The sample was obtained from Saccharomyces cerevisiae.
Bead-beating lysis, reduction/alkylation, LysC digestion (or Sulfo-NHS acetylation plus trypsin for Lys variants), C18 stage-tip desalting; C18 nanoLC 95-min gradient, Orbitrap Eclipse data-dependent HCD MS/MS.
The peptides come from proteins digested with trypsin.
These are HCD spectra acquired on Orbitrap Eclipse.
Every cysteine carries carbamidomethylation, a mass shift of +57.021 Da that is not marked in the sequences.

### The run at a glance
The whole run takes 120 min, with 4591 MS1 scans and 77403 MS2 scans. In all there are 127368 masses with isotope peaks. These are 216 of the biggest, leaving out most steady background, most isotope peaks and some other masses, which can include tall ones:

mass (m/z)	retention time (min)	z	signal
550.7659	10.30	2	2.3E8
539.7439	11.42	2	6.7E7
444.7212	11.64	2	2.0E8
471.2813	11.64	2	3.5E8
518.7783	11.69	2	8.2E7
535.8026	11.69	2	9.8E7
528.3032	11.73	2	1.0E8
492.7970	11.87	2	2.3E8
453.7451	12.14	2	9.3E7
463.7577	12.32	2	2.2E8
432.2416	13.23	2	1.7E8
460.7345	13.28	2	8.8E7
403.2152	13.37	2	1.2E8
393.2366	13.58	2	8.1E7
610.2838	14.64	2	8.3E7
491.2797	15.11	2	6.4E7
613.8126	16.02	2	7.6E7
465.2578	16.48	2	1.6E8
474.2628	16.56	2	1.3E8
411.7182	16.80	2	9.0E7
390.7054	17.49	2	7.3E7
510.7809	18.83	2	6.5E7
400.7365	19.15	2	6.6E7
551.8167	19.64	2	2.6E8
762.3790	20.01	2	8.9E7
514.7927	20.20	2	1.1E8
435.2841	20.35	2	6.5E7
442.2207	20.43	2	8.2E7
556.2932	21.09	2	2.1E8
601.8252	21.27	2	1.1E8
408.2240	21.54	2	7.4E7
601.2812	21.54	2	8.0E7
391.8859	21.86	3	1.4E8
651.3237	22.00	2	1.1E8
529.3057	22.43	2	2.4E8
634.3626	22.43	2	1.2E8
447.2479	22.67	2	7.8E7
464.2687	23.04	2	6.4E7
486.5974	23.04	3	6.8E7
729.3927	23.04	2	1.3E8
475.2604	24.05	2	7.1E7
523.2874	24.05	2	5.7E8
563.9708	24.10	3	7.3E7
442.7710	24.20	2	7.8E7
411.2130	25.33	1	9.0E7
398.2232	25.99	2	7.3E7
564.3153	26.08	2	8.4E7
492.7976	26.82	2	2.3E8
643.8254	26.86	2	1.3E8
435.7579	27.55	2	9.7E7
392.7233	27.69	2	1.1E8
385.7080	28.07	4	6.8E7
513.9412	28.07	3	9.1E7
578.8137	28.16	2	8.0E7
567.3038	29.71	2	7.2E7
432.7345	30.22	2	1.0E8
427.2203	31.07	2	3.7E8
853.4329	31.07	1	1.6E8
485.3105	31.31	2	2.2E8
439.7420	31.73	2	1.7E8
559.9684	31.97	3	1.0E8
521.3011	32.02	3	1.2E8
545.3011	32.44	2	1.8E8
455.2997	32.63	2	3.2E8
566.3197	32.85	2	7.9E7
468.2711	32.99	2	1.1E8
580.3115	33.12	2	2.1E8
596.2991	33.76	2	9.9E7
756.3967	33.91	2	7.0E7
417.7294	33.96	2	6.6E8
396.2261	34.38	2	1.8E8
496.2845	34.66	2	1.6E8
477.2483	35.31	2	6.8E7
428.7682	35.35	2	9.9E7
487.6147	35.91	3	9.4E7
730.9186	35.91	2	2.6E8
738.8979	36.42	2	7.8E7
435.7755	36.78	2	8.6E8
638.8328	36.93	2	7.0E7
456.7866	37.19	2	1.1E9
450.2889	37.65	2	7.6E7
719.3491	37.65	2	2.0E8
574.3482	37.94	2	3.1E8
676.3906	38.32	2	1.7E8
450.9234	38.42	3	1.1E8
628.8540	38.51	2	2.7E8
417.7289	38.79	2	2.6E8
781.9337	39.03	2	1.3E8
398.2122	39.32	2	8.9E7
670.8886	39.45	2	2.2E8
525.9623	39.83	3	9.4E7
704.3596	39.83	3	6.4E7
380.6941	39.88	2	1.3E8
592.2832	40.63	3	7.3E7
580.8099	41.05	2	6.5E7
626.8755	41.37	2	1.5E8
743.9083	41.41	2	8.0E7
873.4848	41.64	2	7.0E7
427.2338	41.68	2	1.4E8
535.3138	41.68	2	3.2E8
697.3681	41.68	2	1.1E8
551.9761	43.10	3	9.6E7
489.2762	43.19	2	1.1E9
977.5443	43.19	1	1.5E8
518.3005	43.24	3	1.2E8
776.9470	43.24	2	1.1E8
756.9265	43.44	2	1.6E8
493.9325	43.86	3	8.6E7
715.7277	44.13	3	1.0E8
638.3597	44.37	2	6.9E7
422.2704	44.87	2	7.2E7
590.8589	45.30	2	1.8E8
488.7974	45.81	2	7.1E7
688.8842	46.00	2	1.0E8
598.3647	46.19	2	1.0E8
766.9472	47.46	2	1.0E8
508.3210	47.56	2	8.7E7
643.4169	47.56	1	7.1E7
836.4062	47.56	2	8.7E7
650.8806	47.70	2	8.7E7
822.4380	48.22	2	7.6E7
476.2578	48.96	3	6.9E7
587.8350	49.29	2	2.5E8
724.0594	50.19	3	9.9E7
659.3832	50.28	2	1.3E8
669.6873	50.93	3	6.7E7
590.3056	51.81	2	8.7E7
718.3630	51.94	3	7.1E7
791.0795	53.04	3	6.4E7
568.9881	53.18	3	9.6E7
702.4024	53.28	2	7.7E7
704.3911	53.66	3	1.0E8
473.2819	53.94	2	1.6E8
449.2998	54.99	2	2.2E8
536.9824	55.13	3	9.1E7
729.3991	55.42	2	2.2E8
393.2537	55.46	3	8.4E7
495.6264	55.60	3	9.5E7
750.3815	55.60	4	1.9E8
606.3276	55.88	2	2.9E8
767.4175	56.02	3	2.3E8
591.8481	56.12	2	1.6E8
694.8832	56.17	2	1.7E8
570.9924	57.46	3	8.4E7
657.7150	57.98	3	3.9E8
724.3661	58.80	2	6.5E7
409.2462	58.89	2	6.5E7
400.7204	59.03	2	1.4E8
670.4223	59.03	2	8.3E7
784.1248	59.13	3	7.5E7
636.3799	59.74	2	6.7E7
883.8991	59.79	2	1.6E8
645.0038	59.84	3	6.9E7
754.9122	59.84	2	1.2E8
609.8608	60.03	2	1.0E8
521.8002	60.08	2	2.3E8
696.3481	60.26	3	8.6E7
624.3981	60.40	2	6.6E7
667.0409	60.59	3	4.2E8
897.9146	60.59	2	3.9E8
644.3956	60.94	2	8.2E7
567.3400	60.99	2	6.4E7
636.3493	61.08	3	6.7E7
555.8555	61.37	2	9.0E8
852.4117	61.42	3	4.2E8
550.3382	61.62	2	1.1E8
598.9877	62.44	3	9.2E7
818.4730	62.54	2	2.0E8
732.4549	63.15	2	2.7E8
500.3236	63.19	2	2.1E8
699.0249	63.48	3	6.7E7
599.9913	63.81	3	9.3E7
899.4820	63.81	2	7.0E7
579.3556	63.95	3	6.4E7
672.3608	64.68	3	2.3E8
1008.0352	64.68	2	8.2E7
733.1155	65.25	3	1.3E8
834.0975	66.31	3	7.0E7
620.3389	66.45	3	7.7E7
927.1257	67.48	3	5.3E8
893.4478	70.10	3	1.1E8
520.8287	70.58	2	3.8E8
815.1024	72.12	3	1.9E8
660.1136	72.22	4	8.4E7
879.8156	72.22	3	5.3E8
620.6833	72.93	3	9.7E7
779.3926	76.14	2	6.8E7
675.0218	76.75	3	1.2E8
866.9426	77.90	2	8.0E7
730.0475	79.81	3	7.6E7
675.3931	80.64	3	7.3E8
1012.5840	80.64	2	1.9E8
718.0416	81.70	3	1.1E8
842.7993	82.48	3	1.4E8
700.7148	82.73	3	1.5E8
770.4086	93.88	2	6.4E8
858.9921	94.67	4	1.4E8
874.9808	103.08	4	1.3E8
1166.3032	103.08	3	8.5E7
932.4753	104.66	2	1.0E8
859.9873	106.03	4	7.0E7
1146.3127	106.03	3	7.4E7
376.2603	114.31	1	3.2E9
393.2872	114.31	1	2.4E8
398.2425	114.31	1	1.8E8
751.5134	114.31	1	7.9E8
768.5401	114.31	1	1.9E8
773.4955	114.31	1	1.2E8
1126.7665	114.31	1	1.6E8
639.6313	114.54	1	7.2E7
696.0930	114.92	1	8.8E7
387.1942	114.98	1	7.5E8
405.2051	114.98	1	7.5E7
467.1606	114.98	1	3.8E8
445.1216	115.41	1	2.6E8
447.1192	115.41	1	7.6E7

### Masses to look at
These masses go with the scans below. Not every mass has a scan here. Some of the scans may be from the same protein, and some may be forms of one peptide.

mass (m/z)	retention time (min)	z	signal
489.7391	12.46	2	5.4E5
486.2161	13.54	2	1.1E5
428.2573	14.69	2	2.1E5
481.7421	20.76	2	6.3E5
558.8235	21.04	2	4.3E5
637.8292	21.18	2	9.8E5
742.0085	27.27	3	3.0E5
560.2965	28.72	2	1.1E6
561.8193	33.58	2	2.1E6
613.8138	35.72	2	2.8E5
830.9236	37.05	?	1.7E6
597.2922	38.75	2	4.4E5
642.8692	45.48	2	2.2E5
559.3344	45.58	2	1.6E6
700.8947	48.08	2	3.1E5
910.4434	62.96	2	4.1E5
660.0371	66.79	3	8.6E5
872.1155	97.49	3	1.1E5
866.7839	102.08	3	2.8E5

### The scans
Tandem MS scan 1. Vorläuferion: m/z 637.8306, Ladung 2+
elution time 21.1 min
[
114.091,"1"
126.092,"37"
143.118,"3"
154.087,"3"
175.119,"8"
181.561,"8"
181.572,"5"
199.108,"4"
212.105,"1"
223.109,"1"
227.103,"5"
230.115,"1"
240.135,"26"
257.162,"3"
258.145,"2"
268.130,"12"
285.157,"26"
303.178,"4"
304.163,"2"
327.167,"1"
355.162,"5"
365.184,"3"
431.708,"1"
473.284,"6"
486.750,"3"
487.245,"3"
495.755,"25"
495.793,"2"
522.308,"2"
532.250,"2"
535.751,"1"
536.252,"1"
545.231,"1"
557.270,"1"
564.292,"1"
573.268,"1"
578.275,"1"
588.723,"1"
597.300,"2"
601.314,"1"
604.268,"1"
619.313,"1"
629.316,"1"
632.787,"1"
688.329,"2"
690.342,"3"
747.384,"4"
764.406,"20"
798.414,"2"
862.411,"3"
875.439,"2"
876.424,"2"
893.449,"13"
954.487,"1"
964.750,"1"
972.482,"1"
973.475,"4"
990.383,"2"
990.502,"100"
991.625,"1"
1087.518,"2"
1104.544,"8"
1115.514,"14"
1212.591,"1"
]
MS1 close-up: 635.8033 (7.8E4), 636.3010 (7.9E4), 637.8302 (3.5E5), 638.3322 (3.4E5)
Best match: K[Acetyl]NPEQYK[Acetyl]QR
Probability: 90%
From: Ubiquitin-conjugating enzyme E2-34 kDa (CDC34, P14682)
Explained peaks: 175.119 [y(1)] | 303.178 [y(2)] | 473.284 [y(3)] | 764.406 [y(5)] | 893.449 [y(6)] | 990.502 [y(7)] | 495.755 [y(7)²⁺] | 1104.544 [y(8)] | 285.157 [b(2)] | 972.482 [b(7)] | 747.384 [y(5)-NH3] | 875.439 [y(6)-H2O] | 876.424 [y(6)-NH3] | 973.475 [y(7)-NH3] | 487.245 [y(7)-NH3²⁺] | 1087.518 [y(8)-NH3] | 268.130 [b(2)-NH3] | 365.184 [b(3)-NH3] | 143.118 [a(1)] | 257.162 [a(2)] | 629.316 [precursor-NH3²⁺] | 199.108 [internal PE-CO] | 212.105 [internal NP] | 227.103 [internal PE] | 355.162 [internal PEQ] | 688.329 [internal PEQYK[Acetyl]] | 126.092 [immonium K(ac)-NH3]

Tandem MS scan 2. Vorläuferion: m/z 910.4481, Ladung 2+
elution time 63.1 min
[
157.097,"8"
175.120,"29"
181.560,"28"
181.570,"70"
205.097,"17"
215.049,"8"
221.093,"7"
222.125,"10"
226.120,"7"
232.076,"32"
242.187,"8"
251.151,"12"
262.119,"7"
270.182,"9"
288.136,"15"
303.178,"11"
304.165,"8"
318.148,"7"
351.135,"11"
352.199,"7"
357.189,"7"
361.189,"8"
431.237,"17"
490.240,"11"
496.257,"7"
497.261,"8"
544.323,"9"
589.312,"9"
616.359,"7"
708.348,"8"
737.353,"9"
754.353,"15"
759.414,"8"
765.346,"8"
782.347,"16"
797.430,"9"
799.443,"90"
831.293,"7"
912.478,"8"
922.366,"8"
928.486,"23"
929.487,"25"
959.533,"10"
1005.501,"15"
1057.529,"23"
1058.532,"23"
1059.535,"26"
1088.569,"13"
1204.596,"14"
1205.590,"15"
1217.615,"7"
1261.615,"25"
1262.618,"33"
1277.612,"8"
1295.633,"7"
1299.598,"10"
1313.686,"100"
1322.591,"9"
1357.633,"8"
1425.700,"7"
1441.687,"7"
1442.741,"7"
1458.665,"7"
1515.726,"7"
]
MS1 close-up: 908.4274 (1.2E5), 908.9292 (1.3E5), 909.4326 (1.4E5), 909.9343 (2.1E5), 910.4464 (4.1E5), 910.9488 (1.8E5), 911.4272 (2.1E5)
Best match: ACFQPQESIK[Acetyl]VWER
Probability: 99%
From: Mitochondrial metalloendopeptidase OMA1 (OMA1, P36163)
Explained peaks: 175.120 [y(1)] | 304.165 [y(2)] | 490.240 [y(3)] | 589.312 [y(4)] | 759.414 [y(5)] | 959.533 [y(7)] | 1088.569 [y(8)] | 1313.686 [y(10)] | 232.076 [b(2)]

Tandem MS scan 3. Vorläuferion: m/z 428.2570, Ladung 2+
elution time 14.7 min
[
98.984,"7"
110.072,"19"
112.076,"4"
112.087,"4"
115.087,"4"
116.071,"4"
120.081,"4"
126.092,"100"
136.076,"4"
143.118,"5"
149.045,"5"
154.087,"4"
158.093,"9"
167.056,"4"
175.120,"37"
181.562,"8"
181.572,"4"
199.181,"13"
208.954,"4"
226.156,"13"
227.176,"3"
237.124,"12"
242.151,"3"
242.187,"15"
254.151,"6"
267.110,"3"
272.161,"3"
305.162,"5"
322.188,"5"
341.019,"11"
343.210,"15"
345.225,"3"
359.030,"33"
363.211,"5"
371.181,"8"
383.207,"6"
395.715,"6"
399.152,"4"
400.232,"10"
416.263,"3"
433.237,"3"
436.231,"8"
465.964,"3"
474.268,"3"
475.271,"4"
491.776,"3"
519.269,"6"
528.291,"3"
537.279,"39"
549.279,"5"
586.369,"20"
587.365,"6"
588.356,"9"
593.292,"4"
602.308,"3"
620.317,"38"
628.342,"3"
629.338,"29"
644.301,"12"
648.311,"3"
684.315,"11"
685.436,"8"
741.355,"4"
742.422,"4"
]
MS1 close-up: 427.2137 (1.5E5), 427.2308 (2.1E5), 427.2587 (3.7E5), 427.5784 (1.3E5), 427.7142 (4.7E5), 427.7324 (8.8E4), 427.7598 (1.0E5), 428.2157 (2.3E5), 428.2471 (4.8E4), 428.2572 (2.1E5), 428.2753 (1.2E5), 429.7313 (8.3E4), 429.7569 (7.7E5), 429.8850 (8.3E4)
Best match: IITQPQR
Probability: 85%
From: Proline-rich protein HUA1 (HUA1, P40325)
Explained peaks: 175.120 [y(1)] | 400.232 [y(3)] | 528.291 [y(4)] | 629.338 [y(5)] | 742.422 [y(6)] | 227.176 [b(2)] | 158.093 [y(1)-NH3] | 383.207 [y(3)-NH3] | 199.181 [a(2)] | 112.087 [immonium R-NH3]

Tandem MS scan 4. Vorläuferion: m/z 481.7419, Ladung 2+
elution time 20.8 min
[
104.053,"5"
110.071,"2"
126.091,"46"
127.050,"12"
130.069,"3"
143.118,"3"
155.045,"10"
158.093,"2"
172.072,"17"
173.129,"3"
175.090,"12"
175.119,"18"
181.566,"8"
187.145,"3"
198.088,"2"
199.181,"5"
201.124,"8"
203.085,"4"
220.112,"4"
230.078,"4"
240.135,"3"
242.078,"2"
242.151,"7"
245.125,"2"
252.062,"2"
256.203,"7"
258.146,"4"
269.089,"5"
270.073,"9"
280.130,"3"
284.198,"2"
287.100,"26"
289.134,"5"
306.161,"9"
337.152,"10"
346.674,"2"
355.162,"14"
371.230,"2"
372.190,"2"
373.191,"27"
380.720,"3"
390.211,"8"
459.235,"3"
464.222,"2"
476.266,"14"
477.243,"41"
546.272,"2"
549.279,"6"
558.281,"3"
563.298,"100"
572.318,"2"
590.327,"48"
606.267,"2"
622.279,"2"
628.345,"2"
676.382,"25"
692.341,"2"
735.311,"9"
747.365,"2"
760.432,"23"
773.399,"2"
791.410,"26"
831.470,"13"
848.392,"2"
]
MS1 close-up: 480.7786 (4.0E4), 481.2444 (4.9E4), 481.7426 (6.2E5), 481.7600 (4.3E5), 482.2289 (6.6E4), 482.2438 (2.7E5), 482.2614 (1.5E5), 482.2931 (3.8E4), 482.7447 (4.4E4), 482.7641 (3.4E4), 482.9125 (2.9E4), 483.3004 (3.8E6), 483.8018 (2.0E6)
Best match: GNDISK[Acetyl]MR
Probability: 99%
From: Protein BCH1 (BCH1, Q05029)
Explained peaks: 175.119 [y(1)] | 306.161 [y(2)] | 476.266 [y(3)] | 563.298 [y(4)] | 676.382 [y(5)] | 791.410 [y(6)] | 172.072 [b(2)] | 287.100 [b(3)] | 158.093 [y(1)-NH3] | 289.134 [y(2)-NH3] | 459.235 [y(3)-NH3] | 546.272 [y(4)-NH3] | 773.399 [y(6)-H2O] | 155.045 [b(2)-NH3] | 269.089 [b(3)-H2O] | 270.073 [b(3)-NH3] | 173.129 [internal IS-CO] | 201.124 [internal IS] | 230.078 [internal ND] | 240.135 [internal SK[Acetyl]-H2O] | 258.146 [internal SK[Acetyl]] | 371.230 [internal ISK[Acetyl]] | 104.053 [immonium M] | 126.091 [immonium K(ac)-NH3] | 143.118 [immonium K(ac)]

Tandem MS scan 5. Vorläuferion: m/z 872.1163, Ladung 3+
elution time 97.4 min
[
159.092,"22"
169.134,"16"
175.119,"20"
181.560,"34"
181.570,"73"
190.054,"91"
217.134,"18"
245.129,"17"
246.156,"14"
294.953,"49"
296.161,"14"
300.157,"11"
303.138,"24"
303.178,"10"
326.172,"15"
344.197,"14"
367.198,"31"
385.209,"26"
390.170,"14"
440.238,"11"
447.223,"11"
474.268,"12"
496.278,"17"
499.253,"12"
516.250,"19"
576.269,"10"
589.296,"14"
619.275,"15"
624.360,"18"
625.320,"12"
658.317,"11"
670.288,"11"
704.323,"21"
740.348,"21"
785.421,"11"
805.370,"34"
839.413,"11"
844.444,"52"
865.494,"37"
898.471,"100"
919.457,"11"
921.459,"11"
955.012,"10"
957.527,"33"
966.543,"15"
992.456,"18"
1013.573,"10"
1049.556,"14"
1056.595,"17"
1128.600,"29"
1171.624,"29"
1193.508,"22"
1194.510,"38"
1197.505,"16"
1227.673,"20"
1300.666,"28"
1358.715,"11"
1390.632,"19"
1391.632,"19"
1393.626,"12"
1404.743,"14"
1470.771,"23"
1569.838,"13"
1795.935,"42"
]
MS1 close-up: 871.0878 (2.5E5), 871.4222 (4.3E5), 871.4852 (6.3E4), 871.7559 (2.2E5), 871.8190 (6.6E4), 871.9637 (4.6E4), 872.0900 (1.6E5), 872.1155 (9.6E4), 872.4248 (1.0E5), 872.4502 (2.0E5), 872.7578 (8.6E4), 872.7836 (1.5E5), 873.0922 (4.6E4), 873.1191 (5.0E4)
Best match: [Acetyl]-M[Oxidation]LSQTSIPEVK[Acetyl]EDVIGYALHQR
Probability: 99%
From: Protein BCH1 (BCH1, Q05029)
Explained peaks: 175.119 [y(1)] | 303.178 [y(2)] | 440.238 [y(3)] | 624.360 [y(5)] | 844.444 [y(7)] | 957.527 [y(8)] | 1056.595 [y(9)] | 1171.624 [y(10)] | 1300.666 [y(11)] | 1470.771 [y(12)] | 1569.838 [y(13)] | 785.421 [y(13)²⁺] | 1795.935 [y(15)] | 898.471 [y(15)²⁺] | 955.012 [y(16)²⁺] | 190.054 [b(1)] | 303.138 [b(2)] | 390.170 [b(3)] | 619.275 [b(5)] | 326.172 [b(3)-CH4SO] | 385.209 [internal DVIG] | 496.278 [internal PEVK[Acetyl]] | 625.320 [internal PEVK[Acetyl]E] | 740.348 [internal PEVK[Acetyl]ED]

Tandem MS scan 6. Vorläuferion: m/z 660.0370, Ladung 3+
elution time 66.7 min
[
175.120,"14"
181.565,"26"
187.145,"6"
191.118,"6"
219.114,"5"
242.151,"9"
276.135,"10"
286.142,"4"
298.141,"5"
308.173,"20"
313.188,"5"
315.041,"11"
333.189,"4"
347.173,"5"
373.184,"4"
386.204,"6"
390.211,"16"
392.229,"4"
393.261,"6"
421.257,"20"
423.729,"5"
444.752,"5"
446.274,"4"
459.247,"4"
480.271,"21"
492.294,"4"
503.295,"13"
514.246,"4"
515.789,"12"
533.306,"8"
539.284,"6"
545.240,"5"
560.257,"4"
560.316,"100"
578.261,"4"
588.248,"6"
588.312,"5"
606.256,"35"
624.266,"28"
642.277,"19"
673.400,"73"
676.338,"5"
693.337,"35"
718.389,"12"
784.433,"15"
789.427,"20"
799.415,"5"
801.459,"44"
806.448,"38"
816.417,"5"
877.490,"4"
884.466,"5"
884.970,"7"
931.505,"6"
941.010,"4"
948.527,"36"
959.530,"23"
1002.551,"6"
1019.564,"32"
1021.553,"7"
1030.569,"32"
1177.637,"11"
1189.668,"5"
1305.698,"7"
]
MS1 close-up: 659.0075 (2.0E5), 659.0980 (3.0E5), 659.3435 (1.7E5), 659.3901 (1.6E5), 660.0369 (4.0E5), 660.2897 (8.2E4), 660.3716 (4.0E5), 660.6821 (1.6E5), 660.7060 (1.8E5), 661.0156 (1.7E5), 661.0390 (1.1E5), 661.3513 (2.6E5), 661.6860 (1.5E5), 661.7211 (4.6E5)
Best match: LGHLPEAAK[Acetyl]AFQIGLSQR
Probability: 99%
From: Protein BCH1 (BCH1, Q05029)
Explained peaks: 175.120 [y(1)] | 390.211 [y(3)] | 503.295 [y(4)] | 560.316 [y(5)] | 673.400 [y(6)] | 801.459 [y(7)] | 948.527 [y(8)] | 1019.564 [y(9)] | 1189.668 [y(10)] | 308.173 [b(3)] | 421.257 [b(4)] | 718.389 [b(7)] | 789.427 [b(8)] | 959.530 [b(9)] | 480.271 [b(9)²⁺] | 1030.569 [b(10)] | 515.789 [b(10)²⁺] | 1177.637 [b(11)] | 1305.698 [b(12)] | 373.184 [y(3)-NH3] | 784.433 [y(7)-NH3] | 392.229 [y(7)-H2O²⁺] | 931.505 [y(8)-NH3] | 393.261 [a(4)] | 191.118 [internal AF-CO] | 219.114 [internal AF] | 242.151 [internal AK[Acetyl]] | 276.135 [internal FQ] | 298.141 [internal PEA] | 313.188 [internal AAK[Acetyl]] | 347.173 [internal AFQ] | 386.204 [internal GLSQ] | 539.284 [internal PEAAK[Acetyl]]

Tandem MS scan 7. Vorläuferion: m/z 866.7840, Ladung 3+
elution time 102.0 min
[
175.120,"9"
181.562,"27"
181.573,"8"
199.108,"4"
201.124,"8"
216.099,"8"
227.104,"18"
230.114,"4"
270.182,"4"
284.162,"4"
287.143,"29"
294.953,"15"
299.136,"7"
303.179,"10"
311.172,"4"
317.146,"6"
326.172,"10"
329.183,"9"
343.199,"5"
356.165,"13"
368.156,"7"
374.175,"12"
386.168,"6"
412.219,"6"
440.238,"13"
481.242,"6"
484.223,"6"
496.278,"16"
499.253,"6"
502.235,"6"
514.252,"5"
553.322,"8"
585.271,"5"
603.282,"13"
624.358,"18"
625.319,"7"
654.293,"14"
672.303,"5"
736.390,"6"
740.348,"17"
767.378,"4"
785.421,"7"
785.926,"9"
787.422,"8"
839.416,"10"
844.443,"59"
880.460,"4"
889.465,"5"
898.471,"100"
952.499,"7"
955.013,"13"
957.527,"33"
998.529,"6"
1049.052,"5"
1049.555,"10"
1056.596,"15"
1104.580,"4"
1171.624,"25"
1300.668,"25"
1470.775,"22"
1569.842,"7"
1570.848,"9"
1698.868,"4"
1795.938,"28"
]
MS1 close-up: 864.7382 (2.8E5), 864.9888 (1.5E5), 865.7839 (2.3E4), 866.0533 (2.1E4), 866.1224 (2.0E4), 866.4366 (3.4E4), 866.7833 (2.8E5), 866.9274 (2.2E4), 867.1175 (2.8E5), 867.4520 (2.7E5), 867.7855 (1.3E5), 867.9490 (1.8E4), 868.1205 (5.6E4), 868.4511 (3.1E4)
Against scan 5, this peptide measures about 16.00 Da lighter. Shared peaks include that scan's y(10), y(11), y(12), y(13), y(13)²⁺, y(15), y(15)²⁺ and y(16)²⁺. Shifted by that mass: scan 5's b(2) to 287.143, b(3) to 374.175, b(5) to 603.282.
Best match: [Acetyl]-MLSQTSIPEVK[Acetyl]EDVIGYALHQR
Probability: 99%
From: Protein BCH1 (BCH1, Q05029)
Explained peaks: 175.120 [y(1)] | 303.179 [y(2)] | 440.238 [y(3)] | 553.322 [y(4)] | 624.358 [y(5)] | 787.422 [y(6)] | 844.443 [y(7)] | 957.527 [y(8)] | 1056.596 [y(9)] | 1171.624 [y(10)] | 1300.668 [y(11)] | 1470.775 [y(12)] | 1569.842 [y(13)] | 785.421 [y(13)²⁺] | 1795.938 [y(15)] | 898.471 [y(15)²⁺] | 955.013 [y(16)²⁺] | 998.529 [y(17)²⁺] | 1049.052 [y(18)²⁺] | 287.143 [b(2)] | 374.175 [b(3)] | 502.235 [b(4)] | 603.282 [b(5)] | 889.465 [y(15)-H2O²⁺] | 1104.580 [y(19)-NH3²⁺] | 356.165 [b(3)-H2O] | 484.223 [b(4)-H2O] | 585.271 [b(5)-H2O] | 672.303 [b(6)-H2O] | 199.108 [internal PE-CO] | 201.124 [internal LS] | 216.099 [internal SQ] | 227.104 [internal PE] | 230.114 [internal QT] | 270.182 [internal VK[Acetyl]] | 299.136 [internal SQT-H2O] | 311.172 [internal LSQ-H2O] | 317.146 [internal SQT] | 326.172 [internal PEV] | 329.183 [internal LSQ] | 496.278 [internal PEVK[Acetyl]] | 514.252 [internal VK[Acetyl]ED] | 625.319 [internal PEVK[Acetyl]E] | 740.348 [internal PEVK[Acetyl]ED] | 785.926 [y(13)²⁺+i] | 1049.555 [y(18)²⁺+i] | 1570.848 [y(13)+i]

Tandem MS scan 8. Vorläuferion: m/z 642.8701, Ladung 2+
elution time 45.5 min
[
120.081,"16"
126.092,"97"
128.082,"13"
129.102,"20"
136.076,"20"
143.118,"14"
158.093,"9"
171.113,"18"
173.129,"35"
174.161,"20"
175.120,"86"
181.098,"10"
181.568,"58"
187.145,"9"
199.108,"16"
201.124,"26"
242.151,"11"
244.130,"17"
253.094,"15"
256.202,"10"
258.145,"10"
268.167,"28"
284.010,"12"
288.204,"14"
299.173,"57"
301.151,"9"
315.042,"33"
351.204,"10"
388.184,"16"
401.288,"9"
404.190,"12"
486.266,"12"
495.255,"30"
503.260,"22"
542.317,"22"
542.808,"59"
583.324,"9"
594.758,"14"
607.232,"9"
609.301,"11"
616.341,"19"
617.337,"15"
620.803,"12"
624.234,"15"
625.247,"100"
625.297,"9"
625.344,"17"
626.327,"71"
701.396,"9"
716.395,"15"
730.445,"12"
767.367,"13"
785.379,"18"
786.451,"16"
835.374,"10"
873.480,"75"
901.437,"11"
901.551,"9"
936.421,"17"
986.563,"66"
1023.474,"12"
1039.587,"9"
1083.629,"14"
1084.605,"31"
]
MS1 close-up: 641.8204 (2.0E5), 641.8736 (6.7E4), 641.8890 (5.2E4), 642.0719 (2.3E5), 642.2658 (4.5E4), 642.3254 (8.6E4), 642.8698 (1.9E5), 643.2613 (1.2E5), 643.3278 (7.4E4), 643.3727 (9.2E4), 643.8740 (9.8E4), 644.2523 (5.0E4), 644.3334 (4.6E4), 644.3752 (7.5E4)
Best match: GAK[Acetyl]LSK[Acetyl]IVNDR
Probability: 90%
From: tRNA-splicing endonuclease subunit SEN34 (SEN34, P39707)
Explained peaks: 175.120 [y(1)] | 404.190 [y(3)] | 503.260 [y(4)] | 616.341 [y(5)] | 786.451 [y(6)] | 873.480 [y(7)] | 986.563 [y(8)] | 299.173 [b(3)] | 158.093 [y(1)-NH3] | 126.092 [immonium K(ac)-NH3] | 143.118 [immonium K(ac)]

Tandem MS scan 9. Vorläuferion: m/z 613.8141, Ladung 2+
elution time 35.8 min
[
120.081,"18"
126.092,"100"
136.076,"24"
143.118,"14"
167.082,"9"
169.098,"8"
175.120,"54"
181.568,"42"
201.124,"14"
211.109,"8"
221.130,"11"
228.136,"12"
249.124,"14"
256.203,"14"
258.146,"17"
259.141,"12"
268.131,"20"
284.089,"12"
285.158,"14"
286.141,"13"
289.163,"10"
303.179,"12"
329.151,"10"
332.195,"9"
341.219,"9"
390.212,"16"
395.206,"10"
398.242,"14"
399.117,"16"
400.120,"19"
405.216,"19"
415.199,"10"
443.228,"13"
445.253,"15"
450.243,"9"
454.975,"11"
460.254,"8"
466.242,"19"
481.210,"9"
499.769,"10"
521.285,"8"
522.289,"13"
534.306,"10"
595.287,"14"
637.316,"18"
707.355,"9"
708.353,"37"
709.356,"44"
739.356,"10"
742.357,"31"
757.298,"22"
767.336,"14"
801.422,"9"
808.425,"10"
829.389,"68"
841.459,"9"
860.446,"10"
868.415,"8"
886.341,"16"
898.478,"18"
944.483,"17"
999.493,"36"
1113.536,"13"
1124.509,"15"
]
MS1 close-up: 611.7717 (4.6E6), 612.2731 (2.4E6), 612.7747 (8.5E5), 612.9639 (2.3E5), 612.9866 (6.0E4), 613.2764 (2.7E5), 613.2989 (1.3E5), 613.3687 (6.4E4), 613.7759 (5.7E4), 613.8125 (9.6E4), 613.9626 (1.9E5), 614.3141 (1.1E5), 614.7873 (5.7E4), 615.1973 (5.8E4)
Best match: LNK[Acetyl]SFEYQR
Probability: 99%
From: tRNA-splicing endonuclease subunit SEN34 (SEN34, P39707)
Explained peaks: 175.120 [y(1)] | 303.179 [y(2)] | 466.242 [y(3)] | 595.287 [y(4)] | 742.357 [y(5)] | 829.389 [y(6)] | 415.199 [y(6)²⁺] | 999.493 [y(7)] | 1113.536 [y(8)] | 228.136 [b(2)] | 398.242 [b(3)] | 211.109 [b(2)-NH3] | 405.216 [internal K[Acetyl]SF] | 120.081 [immonium F] | 126.092 [immonium K(ac)-NH3] | 136.076 [immonium Y] | 143.118 [immonium K(ac)]

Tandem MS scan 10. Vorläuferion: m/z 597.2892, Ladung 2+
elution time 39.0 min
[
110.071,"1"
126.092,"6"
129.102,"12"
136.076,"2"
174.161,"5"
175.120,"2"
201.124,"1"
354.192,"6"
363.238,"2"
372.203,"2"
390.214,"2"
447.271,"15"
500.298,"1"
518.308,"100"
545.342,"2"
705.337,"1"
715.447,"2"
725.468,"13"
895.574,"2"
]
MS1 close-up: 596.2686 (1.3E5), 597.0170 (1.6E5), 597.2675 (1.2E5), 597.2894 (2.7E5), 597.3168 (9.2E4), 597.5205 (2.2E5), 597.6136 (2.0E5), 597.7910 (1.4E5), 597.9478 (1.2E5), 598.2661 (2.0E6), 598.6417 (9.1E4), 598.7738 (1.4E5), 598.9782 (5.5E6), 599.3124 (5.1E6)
Best match: DIM[Oxidation]IMK[Acetyl]DNR
Probability: 85%
From: Protein BCH1 (BCH1, Q05029)
Explained peaks: 175.120 [y(1)] | 705.337 [y(5)] | 201.124 [a(2)] | 126.092 [immonium K(ac)-NH3]

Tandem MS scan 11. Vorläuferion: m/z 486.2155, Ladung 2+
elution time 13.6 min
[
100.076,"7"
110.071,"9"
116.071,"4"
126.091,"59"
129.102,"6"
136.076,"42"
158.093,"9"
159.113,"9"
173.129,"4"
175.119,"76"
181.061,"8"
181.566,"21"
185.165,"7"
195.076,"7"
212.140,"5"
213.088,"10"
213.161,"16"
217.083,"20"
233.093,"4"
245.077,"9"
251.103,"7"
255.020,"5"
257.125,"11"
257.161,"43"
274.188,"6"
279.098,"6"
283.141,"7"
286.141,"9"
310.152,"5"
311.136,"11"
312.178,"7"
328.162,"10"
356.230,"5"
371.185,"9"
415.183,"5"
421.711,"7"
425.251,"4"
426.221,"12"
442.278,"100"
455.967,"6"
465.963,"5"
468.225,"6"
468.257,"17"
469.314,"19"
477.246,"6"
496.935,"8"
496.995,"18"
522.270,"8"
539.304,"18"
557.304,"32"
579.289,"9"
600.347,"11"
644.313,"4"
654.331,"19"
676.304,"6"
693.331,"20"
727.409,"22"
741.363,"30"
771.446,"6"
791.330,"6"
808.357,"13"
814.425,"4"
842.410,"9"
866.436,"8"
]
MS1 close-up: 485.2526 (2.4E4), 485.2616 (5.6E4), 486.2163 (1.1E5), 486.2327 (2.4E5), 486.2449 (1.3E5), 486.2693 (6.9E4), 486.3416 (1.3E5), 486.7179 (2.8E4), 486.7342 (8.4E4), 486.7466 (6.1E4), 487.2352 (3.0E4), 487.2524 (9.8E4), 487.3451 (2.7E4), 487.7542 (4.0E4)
Best match: YDNGPSYR
Probability: 90%
From: Mitochondrial metalloendopeptidase OMA1 (OMA1, P36163)
Explained peaks: 175.119 [y(1)] | 522.270 [y(4)] | 579.289 [y(5)] | 693.331 [y(6)] | 808.357 [y(7)] | 279.098 [b(2)] | 158.093 [y(1)-NH3] | 676.304 [y(6)-NH3] | 791.330 [y(7)-NH3] | 251.103 [a(2)] | 136.076 [immonium Y]

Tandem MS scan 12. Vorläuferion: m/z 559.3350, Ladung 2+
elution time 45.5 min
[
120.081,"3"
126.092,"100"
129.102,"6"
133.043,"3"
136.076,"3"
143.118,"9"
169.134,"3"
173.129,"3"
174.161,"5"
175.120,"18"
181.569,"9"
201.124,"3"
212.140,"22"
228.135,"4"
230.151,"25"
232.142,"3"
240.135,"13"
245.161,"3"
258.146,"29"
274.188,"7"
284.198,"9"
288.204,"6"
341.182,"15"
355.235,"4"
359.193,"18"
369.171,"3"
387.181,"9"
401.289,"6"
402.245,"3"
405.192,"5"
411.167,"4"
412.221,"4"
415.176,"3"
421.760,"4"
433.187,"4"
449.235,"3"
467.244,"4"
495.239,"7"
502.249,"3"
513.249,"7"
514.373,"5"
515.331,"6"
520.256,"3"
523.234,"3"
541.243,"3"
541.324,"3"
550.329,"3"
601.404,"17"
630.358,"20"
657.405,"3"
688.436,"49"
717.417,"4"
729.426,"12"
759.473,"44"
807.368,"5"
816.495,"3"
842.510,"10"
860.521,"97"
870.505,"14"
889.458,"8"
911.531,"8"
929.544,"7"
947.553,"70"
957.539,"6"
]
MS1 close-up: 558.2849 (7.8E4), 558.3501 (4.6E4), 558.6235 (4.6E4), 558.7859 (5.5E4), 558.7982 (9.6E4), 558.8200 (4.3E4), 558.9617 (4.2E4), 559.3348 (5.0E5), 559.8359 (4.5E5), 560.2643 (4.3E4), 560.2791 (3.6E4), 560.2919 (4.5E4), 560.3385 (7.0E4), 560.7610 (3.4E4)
Best match: K[Acetyl]STASSLLLR
Probability: 99%
From: Ubiquitin-conjugating enzyme E2-34 kDa (CDC34, P14682)
Explained peaks: 175.120 [y(1)] | 288.204 [y(2)] | 401.289 [y(3)] | 514.373 [y(4)] | 601.404 [y(5)] | 688.436 [y(6)] | 759.473 [y(7)] | 860.521 [y(8)] | 947.553 [y(9)] | 258.146 [b(2)] | 359.193 [b(3)] | 842.510 [y(8)-H2O] | 421.760 [y(8)-H2O²⁺] | 929.544 [y(9)-H2O] | 240.135 [b(2)-H2O] | 341.182 [b(3)-H2O] | 412.221 [b(4)-H2O] | 143.118 [a(1)] | 230.151 [a(2)] | 550.329 [precursor-H2O²⁺] | 173.129 [internal SL-CO] | 201.124 [internal SL] | 126.092 [immonium K(ac)-NH3]

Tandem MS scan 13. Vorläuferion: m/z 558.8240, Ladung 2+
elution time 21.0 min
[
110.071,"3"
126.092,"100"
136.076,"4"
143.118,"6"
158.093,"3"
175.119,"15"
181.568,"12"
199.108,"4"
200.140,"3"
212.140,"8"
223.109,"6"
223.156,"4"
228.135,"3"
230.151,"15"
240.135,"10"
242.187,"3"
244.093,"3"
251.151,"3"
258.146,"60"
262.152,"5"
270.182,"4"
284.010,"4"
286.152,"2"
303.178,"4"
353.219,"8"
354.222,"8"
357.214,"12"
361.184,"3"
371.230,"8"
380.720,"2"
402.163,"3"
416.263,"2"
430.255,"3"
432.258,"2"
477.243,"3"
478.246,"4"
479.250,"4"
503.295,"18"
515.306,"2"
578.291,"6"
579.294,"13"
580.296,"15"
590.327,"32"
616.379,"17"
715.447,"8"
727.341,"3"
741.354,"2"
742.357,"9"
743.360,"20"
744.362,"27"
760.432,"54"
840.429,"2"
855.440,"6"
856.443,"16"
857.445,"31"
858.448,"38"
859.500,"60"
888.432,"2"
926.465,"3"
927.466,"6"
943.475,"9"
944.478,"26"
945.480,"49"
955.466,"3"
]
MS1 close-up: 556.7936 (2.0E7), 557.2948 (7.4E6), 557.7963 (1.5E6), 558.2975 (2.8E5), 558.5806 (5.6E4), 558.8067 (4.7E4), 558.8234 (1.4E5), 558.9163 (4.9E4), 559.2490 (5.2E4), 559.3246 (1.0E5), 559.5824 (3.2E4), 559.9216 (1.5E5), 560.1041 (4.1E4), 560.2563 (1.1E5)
Best match: SK[Acetyl]VK[Acetyl]SSIQR
Probability: 90%
From: Translation machinery-associated protein 20 (TMA20, P89886)
Explained peaks: 175.119 [y(1)] | 303.178 [y(2)] | 416.263 [y(3)] | 503.295 [y(4)] | 590.327 [y(5)] | 760.432 [y(6)] | 380.720 [y(6)²⁺] | 859.500 [y(7)] | 430.255 [y(7)²⁺] | 515.306 [y(8)²⁺] | 258.146 [b(2)] | 357.214 [b(3)] | 158.093 [y(1)-NH3] | 286.152 [y(2)-NH3] | 240.135 [b(2)-H2O] | 230.151 [a(2)] | 126.092 [immonium K(ac)-NH3] | 143.118 [immonium K(ac)]

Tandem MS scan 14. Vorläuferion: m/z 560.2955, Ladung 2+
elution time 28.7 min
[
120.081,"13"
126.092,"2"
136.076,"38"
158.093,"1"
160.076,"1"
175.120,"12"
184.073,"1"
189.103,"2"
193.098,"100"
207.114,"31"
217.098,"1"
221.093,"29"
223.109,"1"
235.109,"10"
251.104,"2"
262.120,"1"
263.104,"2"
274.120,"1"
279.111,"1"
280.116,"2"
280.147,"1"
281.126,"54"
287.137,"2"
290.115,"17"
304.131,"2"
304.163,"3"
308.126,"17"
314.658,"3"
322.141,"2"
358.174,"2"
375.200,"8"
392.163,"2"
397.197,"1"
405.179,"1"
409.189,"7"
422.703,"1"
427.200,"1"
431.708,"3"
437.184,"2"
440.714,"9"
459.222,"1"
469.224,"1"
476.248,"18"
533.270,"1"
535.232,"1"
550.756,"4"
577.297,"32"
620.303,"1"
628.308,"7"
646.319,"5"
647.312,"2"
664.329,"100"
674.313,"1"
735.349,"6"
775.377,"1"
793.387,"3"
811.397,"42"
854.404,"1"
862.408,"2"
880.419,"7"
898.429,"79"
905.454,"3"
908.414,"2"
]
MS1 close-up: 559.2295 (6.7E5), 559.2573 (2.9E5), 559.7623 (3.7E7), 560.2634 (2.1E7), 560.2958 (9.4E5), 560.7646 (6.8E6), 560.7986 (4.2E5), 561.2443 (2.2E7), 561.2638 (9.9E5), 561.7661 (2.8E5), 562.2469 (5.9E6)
Best match: unassigned

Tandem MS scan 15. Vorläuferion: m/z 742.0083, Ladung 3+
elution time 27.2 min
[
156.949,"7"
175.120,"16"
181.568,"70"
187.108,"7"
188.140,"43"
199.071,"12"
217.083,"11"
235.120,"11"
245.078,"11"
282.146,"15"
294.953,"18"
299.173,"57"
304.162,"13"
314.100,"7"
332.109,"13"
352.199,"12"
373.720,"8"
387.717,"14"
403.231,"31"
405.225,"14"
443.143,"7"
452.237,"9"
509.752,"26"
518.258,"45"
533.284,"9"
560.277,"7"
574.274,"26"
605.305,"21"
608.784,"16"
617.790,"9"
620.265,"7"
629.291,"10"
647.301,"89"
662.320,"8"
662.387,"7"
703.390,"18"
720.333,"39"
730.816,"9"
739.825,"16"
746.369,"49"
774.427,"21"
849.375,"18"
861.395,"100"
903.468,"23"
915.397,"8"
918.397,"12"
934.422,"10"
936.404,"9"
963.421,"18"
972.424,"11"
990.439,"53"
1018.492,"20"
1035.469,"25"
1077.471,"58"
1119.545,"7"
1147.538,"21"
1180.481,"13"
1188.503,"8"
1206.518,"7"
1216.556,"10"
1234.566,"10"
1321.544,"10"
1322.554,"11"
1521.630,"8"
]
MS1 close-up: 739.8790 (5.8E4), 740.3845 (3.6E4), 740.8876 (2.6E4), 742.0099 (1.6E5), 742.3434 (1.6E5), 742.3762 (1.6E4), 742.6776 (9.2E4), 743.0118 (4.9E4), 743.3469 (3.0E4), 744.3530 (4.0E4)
Best match: K[Acetyl]QPHK[Acetyl]AEDESEDVEDVER
Probability: 90%
From: Ubiquitin-conjugating enzyme E2-34 kDa (CDC34, P14682)
Explained peaks: 175.120 [y(1)] | 304.162 [y(2)] | 403.231 [y(3)] | 518.258 [y(4)] | 647.301 [y(5)] | 746.369 [y(6)] | 861.395 [y(7)] | 990.439 [y(8)] | 1077.471 [y(9)] | 1206.518 [y(10)] | 1321.544 [y(11)] | 1521.630 [y(13)] | 963.421 [y(16)²⁺] | 299.173 [b(2)] | 533.284 [b(4)] | 703.390 [b(5)] | 352.199 [b(5)²⁺] | 774.427 [b(6)] | 387.717 [b(6)²⁺] | 903.468 [b(7)] | 452.237 [b(7)²⁺] | 1018.492 [b(8)] | 509.752 [b(8)²⁺] | 1147.538 [b(9)] | 574.274 [b(9)²⁺] | 1234.566 [b(10)] | 617.790 [b(10)²⁺] | 739.825 [b(12)²⁺] | 629.291 [y(5)-H2O] | 972.424 [y(8)-H2O] | 1188.503 [y(10)-H2O] | 282.146 [b(2)-NH3] | 1216.556 [b(10)-H2O] | 608.784 [b(10)-H2O²⁺] | 730.816 [b(12)-H2O²⁺] | 1119.545 [a(9)] | 199.071 [internal ES-H2O] | 217.083 [internal ES] | 235.120 [internal PH] | 245.078 [internal ED] | 314.100 [internal DES-H2O] | 332.109 [internal DES] | 405.225 [internal PHK[Acetyl]] | 605.305 [internal PHK[Acetyl]AE] | 720.333 [internal PHK[Acetyl]AED] | 1322.554 [y(11)+i]

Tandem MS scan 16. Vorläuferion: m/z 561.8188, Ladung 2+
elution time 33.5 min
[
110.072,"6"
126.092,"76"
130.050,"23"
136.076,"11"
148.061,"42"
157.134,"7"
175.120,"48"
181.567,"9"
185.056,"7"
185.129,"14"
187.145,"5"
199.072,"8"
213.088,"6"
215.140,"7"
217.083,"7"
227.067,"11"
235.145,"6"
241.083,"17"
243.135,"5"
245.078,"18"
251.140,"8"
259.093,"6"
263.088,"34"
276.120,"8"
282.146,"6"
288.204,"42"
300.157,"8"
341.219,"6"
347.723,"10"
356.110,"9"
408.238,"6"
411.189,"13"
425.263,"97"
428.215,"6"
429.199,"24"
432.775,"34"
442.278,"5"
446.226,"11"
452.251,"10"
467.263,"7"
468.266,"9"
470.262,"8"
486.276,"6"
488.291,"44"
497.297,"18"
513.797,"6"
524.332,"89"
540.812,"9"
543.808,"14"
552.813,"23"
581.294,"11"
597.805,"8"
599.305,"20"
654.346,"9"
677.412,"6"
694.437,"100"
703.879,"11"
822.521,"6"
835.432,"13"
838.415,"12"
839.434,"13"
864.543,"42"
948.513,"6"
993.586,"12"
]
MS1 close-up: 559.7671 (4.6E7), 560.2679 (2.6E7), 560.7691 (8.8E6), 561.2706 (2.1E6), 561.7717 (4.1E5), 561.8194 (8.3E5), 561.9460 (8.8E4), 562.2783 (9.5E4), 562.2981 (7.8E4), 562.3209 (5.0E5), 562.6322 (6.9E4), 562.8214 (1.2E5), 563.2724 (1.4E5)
Best match: INLELDHIR
Probability: 90%
From: N-glycosylase/DNA lyase (OGG1, P53397)
Explained peaks: 175.120 [y(1)] | 288.204 [y(2)] | 425.263 [y(3)] | 341.219 [b(3)] | 470.262 [b(4)] | 835.432 [b(7)] | 948.513 [b(8)] | 408.238 [y(3)-NH3] | 452.251 [b(4)-H2O] | 552.813 [precursor-H2O²⁺] | 110.072 [immonium H]

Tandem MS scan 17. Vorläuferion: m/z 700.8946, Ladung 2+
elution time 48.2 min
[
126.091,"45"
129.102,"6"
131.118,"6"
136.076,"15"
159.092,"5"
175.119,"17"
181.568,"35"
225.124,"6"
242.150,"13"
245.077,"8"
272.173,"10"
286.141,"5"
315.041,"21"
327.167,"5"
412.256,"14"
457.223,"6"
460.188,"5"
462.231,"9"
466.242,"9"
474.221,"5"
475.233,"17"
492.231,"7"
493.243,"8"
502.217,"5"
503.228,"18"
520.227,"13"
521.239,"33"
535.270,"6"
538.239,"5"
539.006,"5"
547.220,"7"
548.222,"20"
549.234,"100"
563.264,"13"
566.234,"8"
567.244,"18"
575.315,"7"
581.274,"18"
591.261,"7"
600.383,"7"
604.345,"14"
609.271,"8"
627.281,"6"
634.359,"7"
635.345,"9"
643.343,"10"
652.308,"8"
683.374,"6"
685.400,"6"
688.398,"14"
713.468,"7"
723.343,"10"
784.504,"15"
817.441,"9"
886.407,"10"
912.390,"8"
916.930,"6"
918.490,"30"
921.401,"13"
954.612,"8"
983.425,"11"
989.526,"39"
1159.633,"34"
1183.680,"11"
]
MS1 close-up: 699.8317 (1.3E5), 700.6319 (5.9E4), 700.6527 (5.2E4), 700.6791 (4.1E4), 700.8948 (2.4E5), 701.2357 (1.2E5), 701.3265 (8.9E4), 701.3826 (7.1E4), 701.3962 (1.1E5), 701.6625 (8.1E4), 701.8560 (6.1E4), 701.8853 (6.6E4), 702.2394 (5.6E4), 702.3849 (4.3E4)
Best match: LQK[Acetyl]ATELITEGR
Probability: 99%
From: Osmosensing histidine protein kinase SLN1 (SLN1, P39928)
Explained peaks: 175.119 [y(1)] | 462.231 [y(4)] | 575.315 [y(5)] | 688.398 [y(6)] | 817.441 [y(7)] | 918.490 [y(8)] | 989.526 [y(9)] | 1159.633 [y(10)] | 242.150 [b(2)] | 412.256 [b(3)] | 635.345 [y(11)-H2O²⁺] | 225.124 [b(2)-NH3] | 126.091 [immonium K(ac)-NH3]

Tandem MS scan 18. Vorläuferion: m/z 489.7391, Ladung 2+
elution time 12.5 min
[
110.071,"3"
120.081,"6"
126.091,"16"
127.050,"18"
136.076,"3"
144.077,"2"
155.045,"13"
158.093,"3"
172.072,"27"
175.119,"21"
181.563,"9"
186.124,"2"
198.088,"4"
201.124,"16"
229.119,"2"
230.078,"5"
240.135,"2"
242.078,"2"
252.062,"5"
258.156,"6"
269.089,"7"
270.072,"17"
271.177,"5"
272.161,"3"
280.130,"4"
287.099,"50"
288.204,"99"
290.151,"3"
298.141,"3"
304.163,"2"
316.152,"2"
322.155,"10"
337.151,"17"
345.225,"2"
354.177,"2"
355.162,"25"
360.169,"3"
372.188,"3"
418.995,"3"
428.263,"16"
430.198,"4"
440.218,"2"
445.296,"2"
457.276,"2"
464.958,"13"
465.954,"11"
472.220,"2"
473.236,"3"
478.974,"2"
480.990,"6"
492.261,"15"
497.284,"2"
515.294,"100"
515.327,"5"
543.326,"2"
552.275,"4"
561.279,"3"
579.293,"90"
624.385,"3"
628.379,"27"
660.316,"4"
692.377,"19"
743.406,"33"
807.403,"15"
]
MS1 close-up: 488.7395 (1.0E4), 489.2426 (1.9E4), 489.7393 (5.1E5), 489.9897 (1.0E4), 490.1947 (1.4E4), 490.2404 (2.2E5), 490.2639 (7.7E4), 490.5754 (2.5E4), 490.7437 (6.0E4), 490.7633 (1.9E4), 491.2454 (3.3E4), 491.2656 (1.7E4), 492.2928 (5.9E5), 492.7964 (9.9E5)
Relative to scan 4, the neutral mass is about 15.99 Da heavier. The peaks in common include that scan's b(2), b(3) and y(1). Moved by the same mass: that scan's y(2) to 322.155, y(3) to 492.261, y(4) to 579.293, y(5) to 692.377, y(6) to 807.403.
Best match: GNDISK[Acetyl]M[Oxidation]R
Probability: 99%
From: Protein BCH1 (BCH1, Q05029)
Explained peaks: 175.119 [y(1)] | 322.155 [y(2)] | 492.261 [y(3)] | 579.293 [y(4)] | 290.151 [y(4)²⁺] | 692.377 [y(5)] | 807.403 [y(6)] | 172.072 [b(2)] | 287.099 [b(3)] | 158.093 [y(1)-NH3] | 258.156 [y(2)-CH4SO] | 428.263 [y(3)-CH4SO] | 515.294 [y(4)-CH4SO] | 561.279 [y(4)-H2O] | 628.379 [y(5)-CH4SO] | 743.406 [y(6)-CH4SO] | 155.045 [b(2)-NH3] | 269.089 [b(3)-H2O] | 270.072 [b(3)-NH3] | 144.077 [a(2)] | 298.141 [internal DIS-H2O] | 316.152 [internal DIS] | 126.091 [immonium K(ac)-NH3]

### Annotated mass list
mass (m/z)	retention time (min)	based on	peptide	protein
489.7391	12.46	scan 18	GNDISK[Acetyl]M[Oxidation]R	BCH1
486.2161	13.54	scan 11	YDNGPSYR	OMA1
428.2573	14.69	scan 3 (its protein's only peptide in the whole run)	IITQPQR	HUA1 (rests on one peptide)
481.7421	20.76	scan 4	GNDISK[Acetyl]MR	BCH1
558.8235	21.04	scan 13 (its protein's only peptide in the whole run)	SK[Acetyl]VK[Acetyl]SSIQR	TMA20 (rests on one peptide)
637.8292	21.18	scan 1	K[Acetyl]NPEQYK[Acetyl]QR	CDC34
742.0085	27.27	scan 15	K[Acetyl]QPHK[Acetyl]AEDESEDVEDVER	CDC34
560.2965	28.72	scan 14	unlabelled	-
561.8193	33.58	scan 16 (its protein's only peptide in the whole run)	INLELDHIR	OGG1 (rests on one peptide)
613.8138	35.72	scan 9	LNK[Acetyl]SFEYQR	SEN34
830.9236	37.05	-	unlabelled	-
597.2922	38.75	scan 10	DIM[Oxidation]IMK[Acetyl]DNR	BCH1
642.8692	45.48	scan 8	GAK[Acetyl]LSK[Acetyl]IVNDR	SEN34
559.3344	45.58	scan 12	K[Acetyl]STASSLLLR	CDC34
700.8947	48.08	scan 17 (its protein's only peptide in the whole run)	LQK[Acetyl]ATELITEGR	SLN1 (rests on one peptide)
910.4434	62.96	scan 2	ACFQPQESIK[Acetyl]VWER	OMA1
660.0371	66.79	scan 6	LGHLPEAAK[Acetyl]AFQIGLSQR	BCH1
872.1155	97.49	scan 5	[Acetyl]-M[Oxidation]LSQTSIPEVK[Acetyl]EDVIGYALHQR	BCH1
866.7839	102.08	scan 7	[Acetyl]-MLSQTSIPEVK[Acetyl]EDVIGYALHQR	BCH1

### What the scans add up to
- Scans 1, 12 and 15: 3 peptides of Ubiquitin-conjugating enzyme E2-34 kDa (CDC34, P14682). These scans cover residues 5-14, 151-159 and 273-290 of its 295 residues.
- Scans 2 and 11: 2 peptides of Mitochondrial metalloendopeptidase OMA1 (OMA1, P36163). These scans cover residues 35-42 and 271-284 of its 345 residues.
- Scans 4, 5, 6, 7, 10 and 18: 4 peptides of Protein BCH1 (BCH1, Q05029). These scans cover residues 1-22, 204-212, 524-531 and 588-605 of its 724 residues.
- Scans 8 and 9: 2 peptides of tRNA-splicing endonuclease subunit SEN34 (SEN34, P39707). These scans cover residues 78-97 of its 275 residues.